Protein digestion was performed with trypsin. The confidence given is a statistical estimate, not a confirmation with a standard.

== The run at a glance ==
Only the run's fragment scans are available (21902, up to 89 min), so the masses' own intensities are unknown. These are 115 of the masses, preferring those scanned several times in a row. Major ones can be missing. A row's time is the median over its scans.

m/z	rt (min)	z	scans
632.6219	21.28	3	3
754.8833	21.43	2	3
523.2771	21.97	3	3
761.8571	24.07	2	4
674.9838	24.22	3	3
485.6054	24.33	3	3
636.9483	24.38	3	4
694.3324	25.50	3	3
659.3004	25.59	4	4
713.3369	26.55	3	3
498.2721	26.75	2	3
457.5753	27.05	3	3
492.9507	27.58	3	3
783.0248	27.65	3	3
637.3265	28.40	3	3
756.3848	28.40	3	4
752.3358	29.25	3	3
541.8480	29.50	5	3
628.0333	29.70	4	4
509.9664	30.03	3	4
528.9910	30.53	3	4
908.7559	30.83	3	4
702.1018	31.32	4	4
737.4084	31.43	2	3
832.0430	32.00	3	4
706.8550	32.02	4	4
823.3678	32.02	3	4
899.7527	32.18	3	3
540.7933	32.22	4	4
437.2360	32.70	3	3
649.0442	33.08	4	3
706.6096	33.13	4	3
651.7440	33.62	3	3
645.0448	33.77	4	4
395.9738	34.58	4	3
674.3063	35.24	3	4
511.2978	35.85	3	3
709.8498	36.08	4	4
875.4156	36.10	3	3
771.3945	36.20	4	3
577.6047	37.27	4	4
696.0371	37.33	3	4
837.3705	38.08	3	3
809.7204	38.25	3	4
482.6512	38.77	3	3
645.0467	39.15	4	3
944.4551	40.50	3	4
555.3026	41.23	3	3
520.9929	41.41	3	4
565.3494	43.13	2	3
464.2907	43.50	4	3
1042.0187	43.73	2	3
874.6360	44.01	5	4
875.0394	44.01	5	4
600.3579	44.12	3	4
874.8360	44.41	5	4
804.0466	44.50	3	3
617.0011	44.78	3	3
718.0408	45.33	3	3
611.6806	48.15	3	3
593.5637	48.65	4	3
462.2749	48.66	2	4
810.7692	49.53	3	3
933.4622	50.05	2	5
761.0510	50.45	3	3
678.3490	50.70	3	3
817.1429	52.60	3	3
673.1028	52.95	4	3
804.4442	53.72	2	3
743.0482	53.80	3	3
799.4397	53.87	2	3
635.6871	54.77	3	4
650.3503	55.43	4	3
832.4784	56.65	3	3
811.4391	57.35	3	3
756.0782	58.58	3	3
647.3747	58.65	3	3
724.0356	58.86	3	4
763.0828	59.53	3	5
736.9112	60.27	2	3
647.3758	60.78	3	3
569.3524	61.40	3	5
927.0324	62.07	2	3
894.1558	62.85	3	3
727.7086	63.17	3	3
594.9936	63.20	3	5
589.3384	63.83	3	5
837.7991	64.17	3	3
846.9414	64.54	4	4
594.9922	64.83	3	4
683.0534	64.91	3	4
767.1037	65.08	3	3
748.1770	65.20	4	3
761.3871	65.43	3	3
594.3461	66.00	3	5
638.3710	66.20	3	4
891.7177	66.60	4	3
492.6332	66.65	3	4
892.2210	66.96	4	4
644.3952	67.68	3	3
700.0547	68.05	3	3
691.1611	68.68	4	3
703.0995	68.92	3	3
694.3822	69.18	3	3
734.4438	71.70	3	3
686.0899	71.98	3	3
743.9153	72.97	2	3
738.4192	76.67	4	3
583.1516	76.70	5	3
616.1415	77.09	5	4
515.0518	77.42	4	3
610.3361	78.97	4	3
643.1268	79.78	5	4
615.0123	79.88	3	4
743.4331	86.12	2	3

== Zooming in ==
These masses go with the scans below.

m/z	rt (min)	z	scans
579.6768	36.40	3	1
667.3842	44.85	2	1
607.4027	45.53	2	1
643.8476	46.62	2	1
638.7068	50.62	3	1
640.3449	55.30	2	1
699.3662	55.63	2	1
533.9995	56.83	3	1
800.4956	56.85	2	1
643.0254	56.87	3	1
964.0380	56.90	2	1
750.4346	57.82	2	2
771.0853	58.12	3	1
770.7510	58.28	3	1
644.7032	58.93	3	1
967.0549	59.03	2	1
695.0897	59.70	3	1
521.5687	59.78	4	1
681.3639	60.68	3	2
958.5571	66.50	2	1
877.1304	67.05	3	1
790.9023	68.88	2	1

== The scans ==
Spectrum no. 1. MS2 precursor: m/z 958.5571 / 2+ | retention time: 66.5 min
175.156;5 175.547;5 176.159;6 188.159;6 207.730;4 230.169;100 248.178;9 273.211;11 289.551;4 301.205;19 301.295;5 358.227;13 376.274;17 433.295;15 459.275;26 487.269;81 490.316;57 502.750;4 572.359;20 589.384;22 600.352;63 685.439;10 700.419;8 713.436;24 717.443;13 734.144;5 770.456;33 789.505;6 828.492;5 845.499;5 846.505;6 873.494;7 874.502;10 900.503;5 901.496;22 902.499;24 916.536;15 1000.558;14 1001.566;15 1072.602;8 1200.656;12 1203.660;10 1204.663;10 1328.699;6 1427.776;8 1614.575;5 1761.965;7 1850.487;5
Hits:
1) [TMT6plex]-AGELIGMVAQQVGGK[TMT6plex] - 99%
Interpreted peaks:
230.17: tag ion
487.27: b3
600.35: b4
490.32: y3
770.46: b6
459.28: a3
902.50: b7 M+1
713.44: b5
589.38: y4
901.50: b7
572.36: y4-NH3
301.21: b1
376.27: y1
916.54: y7
433.30: y2
1001.57: b8 M+1
1000.56: b8
717.44: y5
358.23: b2
273.21: a1
1204.66: y10 M+1
685.44: a5
1203.66: y10
700.42: y5-NH3
846.51: y6 M+1
845.50: y6

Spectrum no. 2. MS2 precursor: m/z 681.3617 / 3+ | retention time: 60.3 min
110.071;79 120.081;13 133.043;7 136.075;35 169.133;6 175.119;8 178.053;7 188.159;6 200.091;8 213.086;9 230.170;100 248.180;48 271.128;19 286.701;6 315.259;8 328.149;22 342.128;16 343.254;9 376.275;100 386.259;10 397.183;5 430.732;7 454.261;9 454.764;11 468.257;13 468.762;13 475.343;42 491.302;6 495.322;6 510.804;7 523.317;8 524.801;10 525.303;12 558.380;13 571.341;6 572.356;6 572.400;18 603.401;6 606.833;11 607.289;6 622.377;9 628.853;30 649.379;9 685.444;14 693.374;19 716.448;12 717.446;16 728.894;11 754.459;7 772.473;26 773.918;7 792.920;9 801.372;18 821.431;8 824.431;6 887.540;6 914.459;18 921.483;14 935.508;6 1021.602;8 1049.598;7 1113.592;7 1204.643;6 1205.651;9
Hits: unknown

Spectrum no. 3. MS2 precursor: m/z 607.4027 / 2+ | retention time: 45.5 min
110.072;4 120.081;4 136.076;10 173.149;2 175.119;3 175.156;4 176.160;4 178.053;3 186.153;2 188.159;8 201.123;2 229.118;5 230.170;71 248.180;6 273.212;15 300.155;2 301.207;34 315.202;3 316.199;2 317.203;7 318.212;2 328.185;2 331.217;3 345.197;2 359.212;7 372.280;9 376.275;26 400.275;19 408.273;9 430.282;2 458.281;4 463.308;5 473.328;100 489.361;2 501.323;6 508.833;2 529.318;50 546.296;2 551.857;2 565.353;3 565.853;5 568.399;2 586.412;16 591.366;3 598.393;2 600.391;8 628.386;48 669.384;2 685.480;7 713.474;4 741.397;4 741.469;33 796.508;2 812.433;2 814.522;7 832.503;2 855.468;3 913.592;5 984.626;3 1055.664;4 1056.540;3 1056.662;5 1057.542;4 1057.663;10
Hits:
1) [TMT6plex]-AVEVLPK[TMT6plex] - 99%
Interpreted peaks:
473.33: y2
230.17: tag ion
529.32: b3
628.39: b4
301.21: b1
741.47: b5
376.28: y1
400.28: b2
586.41: y3
273.21: a1
372.28: a2
600.39: a4
814.52: y5
685.48: y4
501.32: a3
913.59: y6
229.12: internal VE
713.47: a5
328.19: internal VEV
796.51: y5-H2O
568.40: y3-H2O
201.12: internal VE-CO
598.39: prec-H2O(2+)

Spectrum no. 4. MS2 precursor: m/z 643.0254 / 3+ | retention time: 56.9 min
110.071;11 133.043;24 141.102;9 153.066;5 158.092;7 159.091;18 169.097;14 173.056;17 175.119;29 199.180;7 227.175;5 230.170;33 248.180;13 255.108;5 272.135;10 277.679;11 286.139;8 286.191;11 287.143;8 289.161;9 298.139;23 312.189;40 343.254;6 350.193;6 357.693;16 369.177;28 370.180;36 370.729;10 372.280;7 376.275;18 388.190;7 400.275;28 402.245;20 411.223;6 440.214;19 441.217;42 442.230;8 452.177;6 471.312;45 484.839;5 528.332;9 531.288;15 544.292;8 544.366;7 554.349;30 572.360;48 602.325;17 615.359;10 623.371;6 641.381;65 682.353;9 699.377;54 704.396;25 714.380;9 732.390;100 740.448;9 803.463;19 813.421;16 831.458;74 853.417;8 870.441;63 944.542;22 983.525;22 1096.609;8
Hits:
1) [TMT6plex]-GIATC[Carbamidomethyl]VLLGNPAEINR - 99%
Interpreted peaks:
732.39: b5
831.46: b6
870.44: y8
699.38: y6
572.36: b4
471.31: b3
230.17: tag ion
554.35: b4-H2O
175.12: y1
400.28: b2
704.40: a5
133.04: Imm-C(cam)
298.14: internal PAE
983.53: y9
944.54: b7
402.25: y3
803.46: a6
602.33: y5
813.42: y7
531.29: y4
169.10: internal PA
272.14: y2-NH3
682.35: y6-NH3
289.16: y2
714.38: b5-H2O
141.10: internal PA-CO
1096.61: y10
853.42: y8-NH3
372.28: a2
158.09: y1-NH3
544.37: a4
199.18: internal LL-CO
350.19: y6(2+)
411.22: internal PAEI
227.18: internal LL

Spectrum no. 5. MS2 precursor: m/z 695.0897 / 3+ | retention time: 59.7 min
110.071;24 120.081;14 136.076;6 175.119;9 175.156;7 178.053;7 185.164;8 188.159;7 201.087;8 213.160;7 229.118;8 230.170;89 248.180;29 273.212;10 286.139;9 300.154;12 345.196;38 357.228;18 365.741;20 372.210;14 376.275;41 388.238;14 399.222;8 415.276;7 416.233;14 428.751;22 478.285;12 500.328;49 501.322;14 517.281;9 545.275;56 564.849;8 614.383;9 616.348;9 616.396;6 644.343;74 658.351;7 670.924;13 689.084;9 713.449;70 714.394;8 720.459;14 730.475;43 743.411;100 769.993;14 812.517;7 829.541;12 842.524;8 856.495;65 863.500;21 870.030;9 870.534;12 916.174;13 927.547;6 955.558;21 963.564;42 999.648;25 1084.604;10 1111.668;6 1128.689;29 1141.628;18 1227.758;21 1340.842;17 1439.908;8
Hits:
1) [TMT6plex]-DAEVVLVEGLVPTRK[TMT6plex] - 99%
Interpreted peaks:
743.41: b5
230.17: tag ion
644.34: b4
713.45: y4-NH3
856.50: b6
545.28: b3
500.33: y7(2+)
730.48: y4
376.28: y1
345.20: b1
1128.69: y8
999.65: y7
1227.76: y9
955.56: b7
365.74: y4(2+)
1141.63: b9
357.23: y4-NH3(2+)
1340.84: y10
720.46: y11(2+)
416.23: b2
388.24: a2
769.99: y12(2+)
670.92: y10(2+)
870.53: y14(2+) M+1
829.54: y5
300.15: internal AEV
1084.60: b8
689.08: prec-H2O(3+)
616.35: a4
517.28: a3
286.14: internal VEG
870.03: y14(2+)
614.38: y9(2+)
1439.91: y11
185.16: internal VL-CO
564.85: y8(2+)
399.22: internal AEVV
229.12: internal EV
201.09: internal AE
213.16: internal VL
812.52: y5-NH3
415.28: y5(2+)
616.40: y3-NH3
1111.67: y8-NH3

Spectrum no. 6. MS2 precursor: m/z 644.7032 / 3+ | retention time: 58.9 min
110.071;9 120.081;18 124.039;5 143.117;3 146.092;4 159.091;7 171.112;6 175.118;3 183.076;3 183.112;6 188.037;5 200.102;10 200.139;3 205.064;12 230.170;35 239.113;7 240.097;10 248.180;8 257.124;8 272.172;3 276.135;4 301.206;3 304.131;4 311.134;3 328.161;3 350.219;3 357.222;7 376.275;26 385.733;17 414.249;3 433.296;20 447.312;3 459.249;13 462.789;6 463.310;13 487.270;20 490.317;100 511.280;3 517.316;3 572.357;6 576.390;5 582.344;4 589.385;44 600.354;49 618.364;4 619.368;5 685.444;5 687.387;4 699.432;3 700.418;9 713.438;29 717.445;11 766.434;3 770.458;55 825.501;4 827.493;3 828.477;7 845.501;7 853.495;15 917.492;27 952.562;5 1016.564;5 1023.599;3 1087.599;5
Compared with scan 1, this peptide measures about 15.99 Da heavier. The peaks in common include that scan's b5, b6, y1, y2, y3, y4, y5 and y6. Moved by the same mass: scan 1's b7 to 917.49, b8 to 1016.56.
Hits:
1) [TMT6plex]-AGELIGM[Oxidation]VAQQVGGK[TMT6plex] - 99%
Interpreted peaks:
490.32: y3
770.46: b6
600.35: b4
589.39: y4
230.17: tag ion
713.44: b5
917.49: b7
376.28: y1
433.30: y2
487.27: b3
853.50: b7-CH4SO
205.06: internal GM[Oxidation]
717.45: y5
200.10: internal AQ
700.42: y5-NH3
257.12: internal QQ
845.50: y6
828.48: y6-NH3
572.36: y4-NH3
171.11: internal IG
952.56: b8-CH4SO
1016.56: b8
685.44: a5
1087.60: b9
582.34: b4-H2O
304.13: internal GM[Oxidation]V
328.16: internal AQQ
1023.60: b9-CH4SO
143.12: internal IG-CO
301.21: b1

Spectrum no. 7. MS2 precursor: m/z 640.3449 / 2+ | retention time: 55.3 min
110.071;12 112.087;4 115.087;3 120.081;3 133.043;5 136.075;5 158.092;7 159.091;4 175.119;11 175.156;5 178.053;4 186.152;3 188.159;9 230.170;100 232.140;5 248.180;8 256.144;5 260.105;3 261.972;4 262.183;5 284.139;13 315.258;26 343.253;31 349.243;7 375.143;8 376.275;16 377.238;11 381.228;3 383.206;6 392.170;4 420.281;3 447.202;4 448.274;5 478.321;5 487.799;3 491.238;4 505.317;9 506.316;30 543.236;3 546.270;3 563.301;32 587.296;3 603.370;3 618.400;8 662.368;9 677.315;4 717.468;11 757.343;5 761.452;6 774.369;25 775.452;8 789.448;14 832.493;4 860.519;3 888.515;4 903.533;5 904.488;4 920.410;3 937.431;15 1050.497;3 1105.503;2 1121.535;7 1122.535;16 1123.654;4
Hits:
1) [TMT6plex]-IYPWVC[Carbamidomethyl]GR - 99%
Interpreted peaks:
230.17: tag ion
343.25: b1
506.32: b2
315.26: a1
774.37: y6
937.43: y7
789.45: b4
175.12: y1
375.14: y3-NH3
158.09: y1-NH3
383.21: internal PWV
761.45: a4
136.08: Imm-Y
478.32: a2
757.34: y6-NH3
232.14: y2
133.04: Imm-C(cam)
447.20: internal YPW
392.17: y3
888.52: b5
112.09: Imm-R-NH3
159.09: Imm-W
677.32: y5
491.24: y4
920.41: y7-NH3
860.52: a5
546.27: internal YPWV
603.37: b3
543.24: internal PWVC[Carbamidomethyl]

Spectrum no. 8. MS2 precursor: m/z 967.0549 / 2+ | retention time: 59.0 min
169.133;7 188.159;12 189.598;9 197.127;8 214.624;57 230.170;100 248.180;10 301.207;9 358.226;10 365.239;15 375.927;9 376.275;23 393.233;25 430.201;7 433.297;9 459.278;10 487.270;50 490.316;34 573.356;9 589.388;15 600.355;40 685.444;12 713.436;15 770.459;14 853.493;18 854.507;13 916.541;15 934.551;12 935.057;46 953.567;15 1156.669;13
Hits:
1) [TMT6plex]-AGELIGM[Oxidation]VAQQVGGK[TMT6plex] with an M+1 precursor - 99%
Interpreted peaks:
230.17: tag ion
487.27: b3
935.06: prec-CH4SO(2+) M+1
600.36: b4
490.32: y3
376.28: y1
853.49: b7-CH4SO
916.54: y7
589.39: y4
713.44: b5
770.46: b6
685.44: a5
934.55: prec-CH4SO(2+)
459.28: a3
358.23: b2
433.30: y2
301.21: b1

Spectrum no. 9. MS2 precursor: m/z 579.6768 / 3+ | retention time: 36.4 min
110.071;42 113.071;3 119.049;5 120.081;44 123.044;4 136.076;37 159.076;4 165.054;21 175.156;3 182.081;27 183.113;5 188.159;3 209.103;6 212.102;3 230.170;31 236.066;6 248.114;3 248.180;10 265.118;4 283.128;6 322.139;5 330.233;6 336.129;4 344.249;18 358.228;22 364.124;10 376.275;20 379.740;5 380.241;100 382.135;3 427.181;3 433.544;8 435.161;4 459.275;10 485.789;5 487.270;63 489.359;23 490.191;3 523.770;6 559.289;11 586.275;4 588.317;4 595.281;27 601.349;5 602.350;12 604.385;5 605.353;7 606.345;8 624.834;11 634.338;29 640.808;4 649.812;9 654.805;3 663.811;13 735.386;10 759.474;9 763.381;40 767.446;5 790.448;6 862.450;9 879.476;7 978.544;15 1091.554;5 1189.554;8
Hits:
1) [TMT6plex]-K[TMT6plex]GDPNYDIK[TMT6plex] - 99%
Interpreted peaks:
380.24: b3(2+)
136.08: Imm-Y
230.17: tag ion
489.36: y2
376.28: y1
978.54: y6
624.83: b7(2+)
759.47: b3
485.79: b5(2+)
767.45: y4
604.39: y3
490.19: internal DPNY

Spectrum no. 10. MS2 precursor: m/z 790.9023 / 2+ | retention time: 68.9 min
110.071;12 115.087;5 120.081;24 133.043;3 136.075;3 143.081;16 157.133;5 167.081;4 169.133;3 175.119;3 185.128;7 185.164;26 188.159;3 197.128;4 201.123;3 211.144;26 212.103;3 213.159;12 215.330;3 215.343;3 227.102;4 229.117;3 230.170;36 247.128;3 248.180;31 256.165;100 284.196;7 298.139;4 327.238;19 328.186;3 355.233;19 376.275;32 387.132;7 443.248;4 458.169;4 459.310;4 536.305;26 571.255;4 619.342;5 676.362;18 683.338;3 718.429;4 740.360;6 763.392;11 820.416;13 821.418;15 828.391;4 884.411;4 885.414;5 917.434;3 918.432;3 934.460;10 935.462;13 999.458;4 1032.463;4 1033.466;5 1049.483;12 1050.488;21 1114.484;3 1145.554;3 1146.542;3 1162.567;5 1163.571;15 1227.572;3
Hits: no peptide assigned

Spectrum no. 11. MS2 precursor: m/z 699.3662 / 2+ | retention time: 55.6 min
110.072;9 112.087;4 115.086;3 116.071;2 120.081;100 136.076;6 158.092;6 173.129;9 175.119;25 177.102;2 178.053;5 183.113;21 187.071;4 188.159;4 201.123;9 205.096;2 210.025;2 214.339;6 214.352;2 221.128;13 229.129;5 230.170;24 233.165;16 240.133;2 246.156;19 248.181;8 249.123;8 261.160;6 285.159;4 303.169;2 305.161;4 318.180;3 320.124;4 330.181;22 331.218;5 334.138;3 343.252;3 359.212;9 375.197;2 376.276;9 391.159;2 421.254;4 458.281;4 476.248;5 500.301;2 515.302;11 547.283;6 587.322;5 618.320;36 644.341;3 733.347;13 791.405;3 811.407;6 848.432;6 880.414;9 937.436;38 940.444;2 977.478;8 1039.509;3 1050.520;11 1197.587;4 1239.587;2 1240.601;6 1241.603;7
Hits:
1) [TMT6plex]-EVEGFGEVFR - 99%
Interpreted peaks:
120.08: Imm-F
175.12: y1
230.17: tag ion
359.21: b1
977.48: b7
848.43: b6
158.09: y1-NH3
811.41: y7
331.22: a1
587.32: b3
421.25: y3
305.16: y2-NH3
458.28: b2
112.09: Imm-R-NH3
644.34: b4
1039.51: y9
334.14: internal EGF
791.41: b5
940.44: y8
391.16: internal EGFG

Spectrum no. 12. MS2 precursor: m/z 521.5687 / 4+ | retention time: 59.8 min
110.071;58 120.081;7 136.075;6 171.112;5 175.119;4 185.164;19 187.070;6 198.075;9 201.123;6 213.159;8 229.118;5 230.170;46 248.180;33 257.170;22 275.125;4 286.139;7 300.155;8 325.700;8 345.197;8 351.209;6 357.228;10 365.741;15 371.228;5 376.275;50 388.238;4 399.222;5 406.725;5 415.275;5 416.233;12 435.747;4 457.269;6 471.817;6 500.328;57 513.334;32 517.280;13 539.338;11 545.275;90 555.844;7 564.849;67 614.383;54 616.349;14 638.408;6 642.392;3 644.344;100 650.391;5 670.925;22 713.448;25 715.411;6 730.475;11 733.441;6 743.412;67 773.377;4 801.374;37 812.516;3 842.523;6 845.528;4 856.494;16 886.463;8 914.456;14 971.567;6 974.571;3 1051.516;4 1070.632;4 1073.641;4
Same neutral mass as scan 5, in a different charge state and at about the same time. Shared peaks include scan 5's y1, y4, y4(2+), y5(2+), y7(2+), y8(2+), y9(2+) and y10(2+).
Hits:
1) [TMT6plex]-DAEVVLVEGLVPTRK[TMT6plex] - 99%
Interpreted peaks:
644.34: b4
545.28: b3
564.85: y8(2+)
743.41: b5
500.33: y7(2+)
614.38: y9(2+)
376.28: y1
230.17: tag ion
713.45: y4-NH3
670.93: y10(2+)
185.16: internal VL-CO
856.49: b6
365.74: y4(2+)
616.35: a4
517.28: a3
416.23: b2
730.48: y4
357.23: y4-NH3(2+)
213.16: internal VL
300.16: internal AEV
345.20: b1
555.84: y8-H2O(2+)
286.14: internal VEG
715.41: a5
471.82: y6(2+)
187.07: internal EG
201.12: internal EV-CO
229.12: internal EV
415.28: y5(2+)
399.22: internal AEVV
171.11: internal GL
388.24: a2
812.52: y5-NH3

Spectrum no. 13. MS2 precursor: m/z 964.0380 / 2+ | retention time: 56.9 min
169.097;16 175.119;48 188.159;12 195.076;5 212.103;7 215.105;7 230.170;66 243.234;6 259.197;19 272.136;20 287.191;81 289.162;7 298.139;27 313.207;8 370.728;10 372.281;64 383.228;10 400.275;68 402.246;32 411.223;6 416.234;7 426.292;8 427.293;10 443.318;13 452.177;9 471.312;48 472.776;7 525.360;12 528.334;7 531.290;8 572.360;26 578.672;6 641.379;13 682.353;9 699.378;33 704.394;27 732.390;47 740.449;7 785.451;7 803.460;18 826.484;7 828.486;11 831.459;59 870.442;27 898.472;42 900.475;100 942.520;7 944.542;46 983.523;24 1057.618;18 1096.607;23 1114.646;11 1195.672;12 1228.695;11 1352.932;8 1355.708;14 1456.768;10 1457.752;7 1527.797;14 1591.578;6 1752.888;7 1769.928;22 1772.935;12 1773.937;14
Same neutral mass as scan 4, at another charge and at about the same time. Recurring here: scan 4's y1, y2, y3, y4, y6, y8, y9 and y10.
Hits:
1) [TMT6plex]-GIATC[Carbamidomethyl]VLLGNPAEINR - 99%
Interpreted peaks:
287.19: b1
400.28: b2
230.17: tag ion
372.28: a2
831.46: b6
471.31: b3
175.12: y1
732.39: b5
944.54: b7
699.38: y6
402.25: y3
298.14: internal PAE
870.44: y8
704.39: a5
572.36: b4
983.52: y9
1096.61: y10
272.14: y2-NH3
259.20: a1
803.46: a6
1057.62: b8
169.10: internal PA
1355.71: y12
1527.80: y14
443.32: a3
1195.67: y11
1114.65: b9
1228.70: b10
1456.77: y13
682.35: y6-NH3
531.29: y4
212.10: internal NP
289.16: y2
411.22: internal PAEI

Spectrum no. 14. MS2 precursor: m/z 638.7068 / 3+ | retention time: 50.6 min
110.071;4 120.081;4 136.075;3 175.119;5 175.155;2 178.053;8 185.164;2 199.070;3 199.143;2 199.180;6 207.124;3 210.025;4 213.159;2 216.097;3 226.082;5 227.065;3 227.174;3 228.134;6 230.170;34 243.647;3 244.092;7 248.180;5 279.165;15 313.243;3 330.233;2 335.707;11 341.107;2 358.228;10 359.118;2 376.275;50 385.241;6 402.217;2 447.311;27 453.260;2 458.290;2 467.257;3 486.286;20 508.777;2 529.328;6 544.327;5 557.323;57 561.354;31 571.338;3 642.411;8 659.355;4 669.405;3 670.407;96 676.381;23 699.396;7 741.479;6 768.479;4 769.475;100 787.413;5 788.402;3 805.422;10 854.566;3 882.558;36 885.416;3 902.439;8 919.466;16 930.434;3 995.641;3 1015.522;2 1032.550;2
Hits:
1) [TMT6plex]-QQALVLINEDNAK[TMT6plex] - 99%
Interpreted peaks:
769.48: b5
670.41: b4
557.32: b3
376.28: y1
882.56: b6
230.17: tag ion
561.35: y3
447.31: y2
676.38: y4
486.29: b2
919.47: y6
805.42: y5
358.23: b1
902.44: y6-NH3
642.41: a4
244.09: internal NE
741.48: a5
529.33: a3
199.18: internal LI-CO
228.13: internal IN
226.08: internal NE-H2O
787.41: y5-H2O
544.33: y3-NH3
659.36: y4-NH3
216.10: internal NE-CO
995.64: b7
227.17: internal LI
788.40: y5-NH3
854.57: a6
185.16: internal LV-CO
341.11: internal NED-H2O
1032.55: y7
330.23: a1
359.12: internal NED
1015.52: y7-NH3
213.16: internal LV
458.29: a2

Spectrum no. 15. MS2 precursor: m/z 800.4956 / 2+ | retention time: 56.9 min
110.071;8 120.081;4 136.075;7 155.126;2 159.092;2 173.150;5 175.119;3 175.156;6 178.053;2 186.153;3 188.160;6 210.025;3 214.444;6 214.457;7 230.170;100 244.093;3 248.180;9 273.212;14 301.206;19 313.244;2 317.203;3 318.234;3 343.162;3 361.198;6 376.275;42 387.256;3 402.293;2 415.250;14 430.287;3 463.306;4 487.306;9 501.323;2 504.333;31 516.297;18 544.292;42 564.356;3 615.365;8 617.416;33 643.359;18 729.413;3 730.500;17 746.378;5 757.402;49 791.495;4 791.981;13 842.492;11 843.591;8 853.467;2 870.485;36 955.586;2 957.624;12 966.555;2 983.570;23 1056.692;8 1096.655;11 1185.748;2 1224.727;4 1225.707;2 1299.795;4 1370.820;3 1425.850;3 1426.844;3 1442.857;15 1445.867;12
Hits:
1) [TMT6plex]-ANEVNLLLQK[TMT6plex] - 99%
Interpreted peaks:
230.17: tag ion
757.40: b5
544.29: b3
376.28: y1
870.49: b6
617.42: y3
504.33: y2
983.57: b7
301.21: b1
643.36: b4
516.30: a3
730.50: y4
273.21: a1
415.25: b2
791.98: prec-NH3(2+)
957.62: y6
842.49: a6
1096.66: b8
487.31: y2-NH3
843.59: y5
1056.69: y7
615.37: a4
791.50: prec-H2O(2+)
343.16: internal NEV
387.26: a2
729.41: a5
244.09: internal NE
1185.75: y8
853.47: b6-NH3

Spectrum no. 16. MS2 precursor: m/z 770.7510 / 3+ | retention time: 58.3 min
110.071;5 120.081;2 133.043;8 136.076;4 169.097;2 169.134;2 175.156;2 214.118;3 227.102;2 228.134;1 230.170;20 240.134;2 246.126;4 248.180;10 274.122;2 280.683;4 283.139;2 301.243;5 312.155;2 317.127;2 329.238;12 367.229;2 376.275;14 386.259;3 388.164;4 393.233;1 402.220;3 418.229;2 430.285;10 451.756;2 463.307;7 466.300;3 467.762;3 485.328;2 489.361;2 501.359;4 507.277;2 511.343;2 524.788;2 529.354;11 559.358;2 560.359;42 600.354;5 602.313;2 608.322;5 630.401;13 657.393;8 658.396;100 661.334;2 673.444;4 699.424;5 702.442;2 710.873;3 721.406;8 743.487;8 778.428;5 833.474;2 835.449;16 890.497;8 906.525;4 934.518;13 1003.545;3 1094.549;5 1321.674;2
Hits:
1) [TMT6plex]-YNTLGGVC[Carbamidomethyl]LNVGC[Carbamidomethyl]IPSK[TMT6plex] - 99%
Interpreted peaks:
560.36: y3
230.17: tag ion
835.45: b6
376.28: y1
934.52: b7
721.41: b4
890.50: y6
133.04: Imm-C(cam)
463.31: y2
1094.55: b8
778.43: b5
608.32: b3
136.08: Imm-Y
906.53: a7
673.44: y4
280.68: y3(2+)
388.16: internal C[Carbamidomethyl]LN
214.12: internal GGV
507.28: b2
1321.67: b10
317.13: internal GVC[Carbamidomethyl]
833.47: y5
393.23: b1
228.13: internal LGG

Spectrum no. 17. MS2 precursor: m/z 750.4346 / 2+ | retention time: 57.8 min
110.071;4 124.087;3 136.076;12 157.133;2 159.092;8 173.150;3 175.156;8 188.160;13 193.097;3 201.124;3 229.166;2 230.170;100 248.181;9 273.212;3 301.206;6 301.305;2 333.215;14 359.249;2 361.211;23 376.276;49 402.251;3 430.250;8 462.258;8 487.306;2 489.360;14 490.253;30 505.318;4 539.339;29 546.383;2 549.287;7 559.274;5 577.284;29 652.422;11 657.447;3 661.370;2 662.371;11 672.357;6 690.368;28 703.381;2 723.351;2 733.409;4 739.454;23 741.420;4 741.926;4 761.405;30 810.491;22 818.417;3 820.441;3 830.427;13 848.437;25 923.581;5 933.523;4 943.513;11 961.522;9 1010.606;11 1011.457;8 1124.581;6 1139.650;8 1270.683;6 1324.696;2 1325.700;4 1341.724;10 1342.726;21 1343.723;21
Hits:
1) [TMT6plex]-MESLASLYK[TMT6plex] - 99%
Interpreted peaks:
230.17: tag ion
376.28: y1
490.25: b2
761.41: b5
539.34: y2
577.28: b3
690.37: b4
848.44: b6
361.21: b1
739.45: y4
810.49: y5
333.22: a1
830.43: b6-H2O
136.08: Imm-Y
662.37: a4
652.42: y3
943.51: b7-H2O
1010.61: y7
961.52: b7
462.26: a2
1139.65: y8
549.29: a3
1124.58: b8
672.36: b4-H2O
923.58: y6
559.27: b3-H2O
741.93: prec-H2O(2+) M+1
741.42: prec-H2O(2+)
933.52: a7
733.41: a5
201.12: internal SL
820.44: a6
359.25: y1-NH3

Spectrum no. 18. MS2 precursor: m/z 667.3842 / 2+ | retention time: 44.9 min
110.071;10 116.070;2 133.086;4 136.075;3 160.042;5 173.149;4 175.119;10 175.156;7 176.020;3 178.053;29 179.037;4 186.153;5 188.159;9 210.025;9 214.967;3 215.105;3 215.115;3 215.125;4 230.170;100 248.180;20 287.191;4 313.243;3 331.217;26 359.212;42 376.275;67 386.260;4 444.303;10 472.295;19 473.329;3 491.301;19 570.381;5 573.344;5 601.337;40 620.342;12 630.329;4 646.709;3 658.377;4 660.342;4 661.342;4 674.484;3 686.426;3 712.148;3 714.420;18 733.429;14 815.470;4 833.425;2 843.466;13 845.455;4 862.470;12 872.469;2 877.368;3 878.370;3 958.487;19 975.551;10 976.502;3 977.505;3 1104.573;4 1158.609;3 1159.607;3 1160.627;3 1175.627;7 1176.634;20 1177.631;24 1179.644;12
Hits:
1) [TMT6plex]-EIELEDK[TMT6plex] - 99%
Interpreted peaks:
230.17: tag ion
376.28: y1
359.21: b1
601.34: b3
331.22: a1
491.30: y2
472.30: b2
958.49: b6
714.42: b4
733.43: y4
843.47: b5
620.34: y3
862.47: y5
975.55: y6
444.30: a2
573.34: a3
658.38: prec-H2O(2+)
815.47: a5
686.43: a4

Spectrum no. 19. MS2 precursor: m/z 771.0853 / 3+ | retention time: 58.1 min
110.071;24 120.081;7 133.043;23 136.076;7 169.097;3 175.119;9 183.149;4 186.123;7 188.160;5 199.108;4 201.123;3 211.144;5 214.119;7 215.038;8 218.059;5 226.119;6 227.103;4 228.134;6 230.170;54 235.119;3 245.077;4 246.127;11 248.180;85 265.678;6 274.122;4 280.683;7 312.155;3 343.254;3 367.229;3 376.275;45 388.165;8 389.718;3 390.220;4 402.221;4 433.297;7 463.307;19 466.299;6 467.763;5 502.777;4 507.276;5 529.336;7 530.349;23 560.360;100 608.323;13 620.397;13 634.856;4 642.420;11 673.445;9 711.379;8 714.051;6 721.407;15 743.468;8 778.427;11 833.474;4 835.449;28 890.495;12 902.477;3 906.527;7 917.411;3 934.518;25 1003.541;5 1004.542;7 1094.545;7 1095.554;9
Hits:
1) [TMT6plex]-YNTLGGVC[Carbamidomethyl]LNVGC[Carbamidomethyl]IPSK[TMT6plex] with an M+1 precursor - 98%
Interpreted peaks:
560.36: y3
230.17: tag ion
376.28: y1
835.45: b6
934.52: b7
133.04: Imm-C(cam)
463.31: y2
721.41: b4
608.32: b3
890.50: y6
246.13: internal C[Carbamidomethyl]L-CO
778.43: b5
1095.55: b8 M+1
673.45: y4
388.17: internal C[Carbamidomethyl]LN
280.68: y3(2+)
186.12: internal NV-CO
136.08: Imm-Y
214.12: internal NV
1094.55: b8
906.53: a7
228.13: internal LN
211.14: internal IP
507.28: b2
218.06: internal GC[Carbamidomethyl]
833.47: y5
274.12: internal C[Carbamidomethyl]L
183.15: internal IP-CO
902.48: y15(2+)

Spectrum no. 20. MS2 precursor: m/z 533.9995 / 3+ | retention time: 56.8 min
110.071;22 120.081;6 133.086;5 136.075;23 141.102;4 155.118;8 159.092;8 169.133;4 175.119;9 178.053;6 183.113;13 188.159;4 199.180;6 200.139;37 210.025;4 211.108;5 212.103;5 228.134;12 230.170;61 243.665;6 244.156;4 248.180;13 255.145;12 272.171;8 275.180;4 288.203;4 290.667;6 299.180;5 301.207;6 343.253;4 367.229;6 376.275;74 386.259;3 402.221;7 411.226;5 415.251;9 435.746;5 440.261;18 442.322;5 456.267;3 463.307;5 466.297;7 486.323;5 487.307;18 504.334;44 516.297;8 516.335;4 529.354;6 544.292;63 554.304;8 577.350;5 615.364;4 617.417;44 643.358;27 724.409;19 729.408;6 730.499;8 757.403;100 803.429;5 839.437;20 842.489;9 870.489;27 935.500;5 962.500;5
The same neutral mass as scan 15, at another charge and at about the same time. Recurring here: scan 15's b3, b4, b5, b6, y1, y2, y3 and y4.
Hits:
1) [TMT6plex]-ANEVNLLLQK[TMT6plex] - 99%
Interpreted peaks:
757.40: b5
376.28: y1
544.29: b3
230.17: tag ion
617.42: y3
504.33: y2
200.14: internal NL-CO
643.36: b4
870.49: b6
487.31: y2-NH3
228.13: internal NL
842.49: a6
415.25: b2
730.50: y4
516.30: a3
729.41: a5
301.21: b1
486.32: y2-H2O
615.36: a4
244.16: y2-NH3(2+)

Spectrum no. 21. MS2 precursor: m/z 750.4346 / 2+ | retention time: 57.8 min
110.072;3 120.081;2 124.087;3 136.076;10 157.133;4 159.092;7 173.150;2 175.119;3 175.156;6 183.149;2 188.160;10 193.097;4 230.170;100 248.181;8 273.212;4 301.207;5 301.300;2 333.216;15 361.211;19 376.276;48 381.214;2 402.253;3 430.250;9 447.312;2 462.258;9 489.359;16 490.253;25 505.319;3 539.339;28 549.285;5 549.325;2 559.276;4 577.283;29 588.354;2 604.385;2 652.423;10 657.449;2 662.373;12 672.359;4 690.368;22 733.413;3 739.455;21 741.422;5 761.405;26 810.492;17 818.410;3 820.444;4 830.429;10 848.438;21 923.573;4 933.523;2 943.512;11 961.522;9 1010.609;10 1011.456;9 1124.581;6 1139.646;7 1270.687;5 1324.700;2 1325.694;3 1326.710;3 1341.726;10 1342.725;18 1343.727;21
The same precursor as scan 17 and at about the same time. Shared peaks include that scan's y1, y2, y3, y4, y5, y6, y7 and y8.
Hits:
1) [TMT6plex]-MESLASLYK[TMT6plex] - 99%
Interpreted peaks:
230.17: tag ion
376.28: y1
577.28: b3
539.34: y2
761.41: b5
490.25: b2
690.37: b4
848.44: b6
739.46: y4
361.21: b1
810.49: y5
333.22: a1
662.37: a4
943.51: b7-H2O
652.42: y3
830.43: b6-H2O
1010.61: y7
136.08: Imm-Y
462.26: a2
961.52: b7
1139.65: y8
1124.58: b8
549.29: a3
741.42: prec-H2O(2+)
672.36: b4-H2O
559.28: b3-H2O
820.44: a6
923.57: y6
733.41: a5
933.52: a7

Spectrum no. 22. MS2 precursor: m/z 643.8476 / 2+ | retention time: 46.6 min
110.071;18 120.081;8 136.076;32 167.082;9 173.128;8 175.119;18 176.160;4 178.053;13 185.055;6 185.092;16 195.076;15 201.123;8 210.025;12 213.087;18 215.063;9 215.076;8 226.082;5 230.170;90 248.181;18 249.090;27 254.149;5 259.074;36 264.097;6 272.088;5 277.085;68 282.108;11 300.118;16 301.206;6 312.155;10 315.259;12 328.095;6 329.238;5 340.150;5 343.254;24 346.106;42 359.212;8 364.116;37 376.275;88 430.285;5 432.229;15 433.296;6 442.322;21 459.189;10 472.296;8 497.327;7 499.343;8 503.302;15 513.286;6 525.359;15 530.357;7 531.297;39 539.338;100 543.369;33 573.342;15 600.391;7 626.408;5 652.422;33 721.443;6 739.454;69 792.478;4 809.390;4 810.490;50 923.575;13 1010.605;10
Against scan 17, this peptide measures about 213.17 Da lighter. Recurring here: scan 17's y1, y2, y3, y4, y5, y6 and y7. Moved by the same mass: scan 17's b2 to 277.09, b3 to 364.12.
Hits:
1) M[Oxidation]ESLASLYK[TMT6plex] - 99%
Interpreted peaks:
539.34: y2
230.17: tag ion
376.28: y1
739.45: y4
277.09: b2
810.49: y5
346.11: b3-H2O
364.12: b3
259.07: b2-H2O
652.42: y3
136.08: Imm-Y
249.09: a2
213.09: b2-CH4SO
300.12: b3-CH4SO
923.58: y6
1010.61: y7
459.19: b4-H2O
201.12: internal SL
173.13: internal SL-CO
721.44: y4-H2O
792.48: y5-H2O

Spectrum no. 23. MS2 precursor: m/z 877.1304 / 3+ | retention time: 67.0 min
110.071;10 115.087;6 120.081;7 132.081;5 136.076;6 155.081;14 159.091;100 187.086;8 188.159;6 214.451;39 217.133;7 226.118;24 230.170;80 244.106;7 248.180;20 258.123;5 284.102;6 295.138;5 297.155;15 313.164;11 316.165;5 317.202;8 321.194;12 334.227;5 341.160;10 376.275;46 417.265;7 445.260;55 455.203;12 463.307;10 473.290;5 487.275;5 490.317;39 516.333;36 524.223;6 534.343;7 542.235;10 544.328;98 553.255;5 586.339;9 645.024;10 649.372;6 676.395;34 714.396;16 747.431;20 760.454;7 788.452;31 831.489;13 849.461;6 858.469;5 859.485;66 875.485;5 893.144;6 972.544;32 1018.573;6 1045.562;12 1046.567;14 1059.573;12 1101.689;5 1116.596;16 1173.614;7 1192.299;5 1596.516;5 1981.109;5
Hits:
1) [TMT6plex]-SQVPFAWAPGWNSPQAWNK[TMT6plex] - 99%
Interpreted peaks:
159.09: Imm-W
544.33: b3
230.17: tag ion
859.49: b6
445.26: b2
376.28: y1
490.32: y2
516.33: a3
676.40: y3
972.54: y6
788.45: b5
226.12: internal PQ
747.43: y4
1116.60: b8
297.16: internal PQA
1046.57: b7 M+1
155.08: internal PG
831.49: a6
1059.57: y7
455.20: internal PGWN
1045.56: b7
341.16: internal PGW
542.24: internal PGWNS
317.20: b1
417.27: a2
1173.61: y8
120.08: Imm-F
760.45: a5
244.11: internal GW
258.12: internal AW
473.29: y2-NH3
875.49: y5
316.17: internal PFA
858.47: y5-NH3

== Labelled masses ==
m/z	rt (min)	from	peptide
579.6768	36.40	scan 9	[TMT6plex]-K[TMT6plex]GDPNYDIK[TMT6plex]
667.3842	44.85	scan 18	[TMT6plex]-EIELEDK[TMT6plex]
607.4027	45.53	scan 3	[TMT6plex]-AVEVLPK[TMT6plex]
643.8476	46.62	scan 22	M[Oxidation]ESLASLYK[TMT6plex]
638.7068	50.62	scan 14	[TMT6plex]-QQALVLINEDNAK[TMT6plex]
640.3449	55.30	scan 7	[TMT6plex]-IYPWVC[Carbamidomethyl]GR
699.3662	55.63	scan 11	[TMT6plex]-EVEGFGEVFR
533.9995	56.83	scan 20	[TMT6plex]-ANEVNLLLQK[TMT6plex]
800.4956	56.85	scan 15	[TMT6plex]-ANEVNLLLQK[TMT6plex]
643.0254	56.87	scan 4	[TMT6plex]-GIATC[Carbamidomethyl]VLLGNPAEINR
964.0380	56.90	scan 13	[TMT6plex]-GIATC[Carbamidomethyl]VLLGNPAEINR
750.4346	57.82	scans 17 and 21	[TMT6plex]-MESLASLYK[TMT6plex]
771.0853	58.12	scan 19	[TMT6plex]-YNTLGGVC[Carbamidomethyl]LNVGC[Carbamidomethyl]IPSK[TMT6plex] with an M+1 precursor
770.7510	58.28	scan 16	[TMT6plex]-YNTLGGVC[Carbamidomethyl]LNVGC[Carbamidomethyl]IPSK[TMT6plex]
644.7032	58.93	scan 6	[TMT6plex]-AGELIGM[Oxidation]VAQQVGGK[TMT6plex]
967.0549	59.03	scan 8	[TMT6plex]-AGELIGM[Oxidation]VAQQVGGK[TMT6plex] with an M+1 precursor
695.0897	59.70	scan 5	[TMT6plex]-DAEVVLVEGLVPTRK[TMT6plex]
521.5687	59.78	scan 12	[TMT6plex]-DAEVVLVEGLVPTRK[TMT6plex]
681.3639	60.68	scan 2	not assigned
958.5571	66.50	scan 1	[TMT6plex]-AGELIGMVAQQVGGK[TMT6plex]
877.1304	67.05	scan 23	[TMT6plex]-SQVPFAWAPGWNSPQAWNK[TMT6plex]
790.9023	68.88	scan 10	not assigned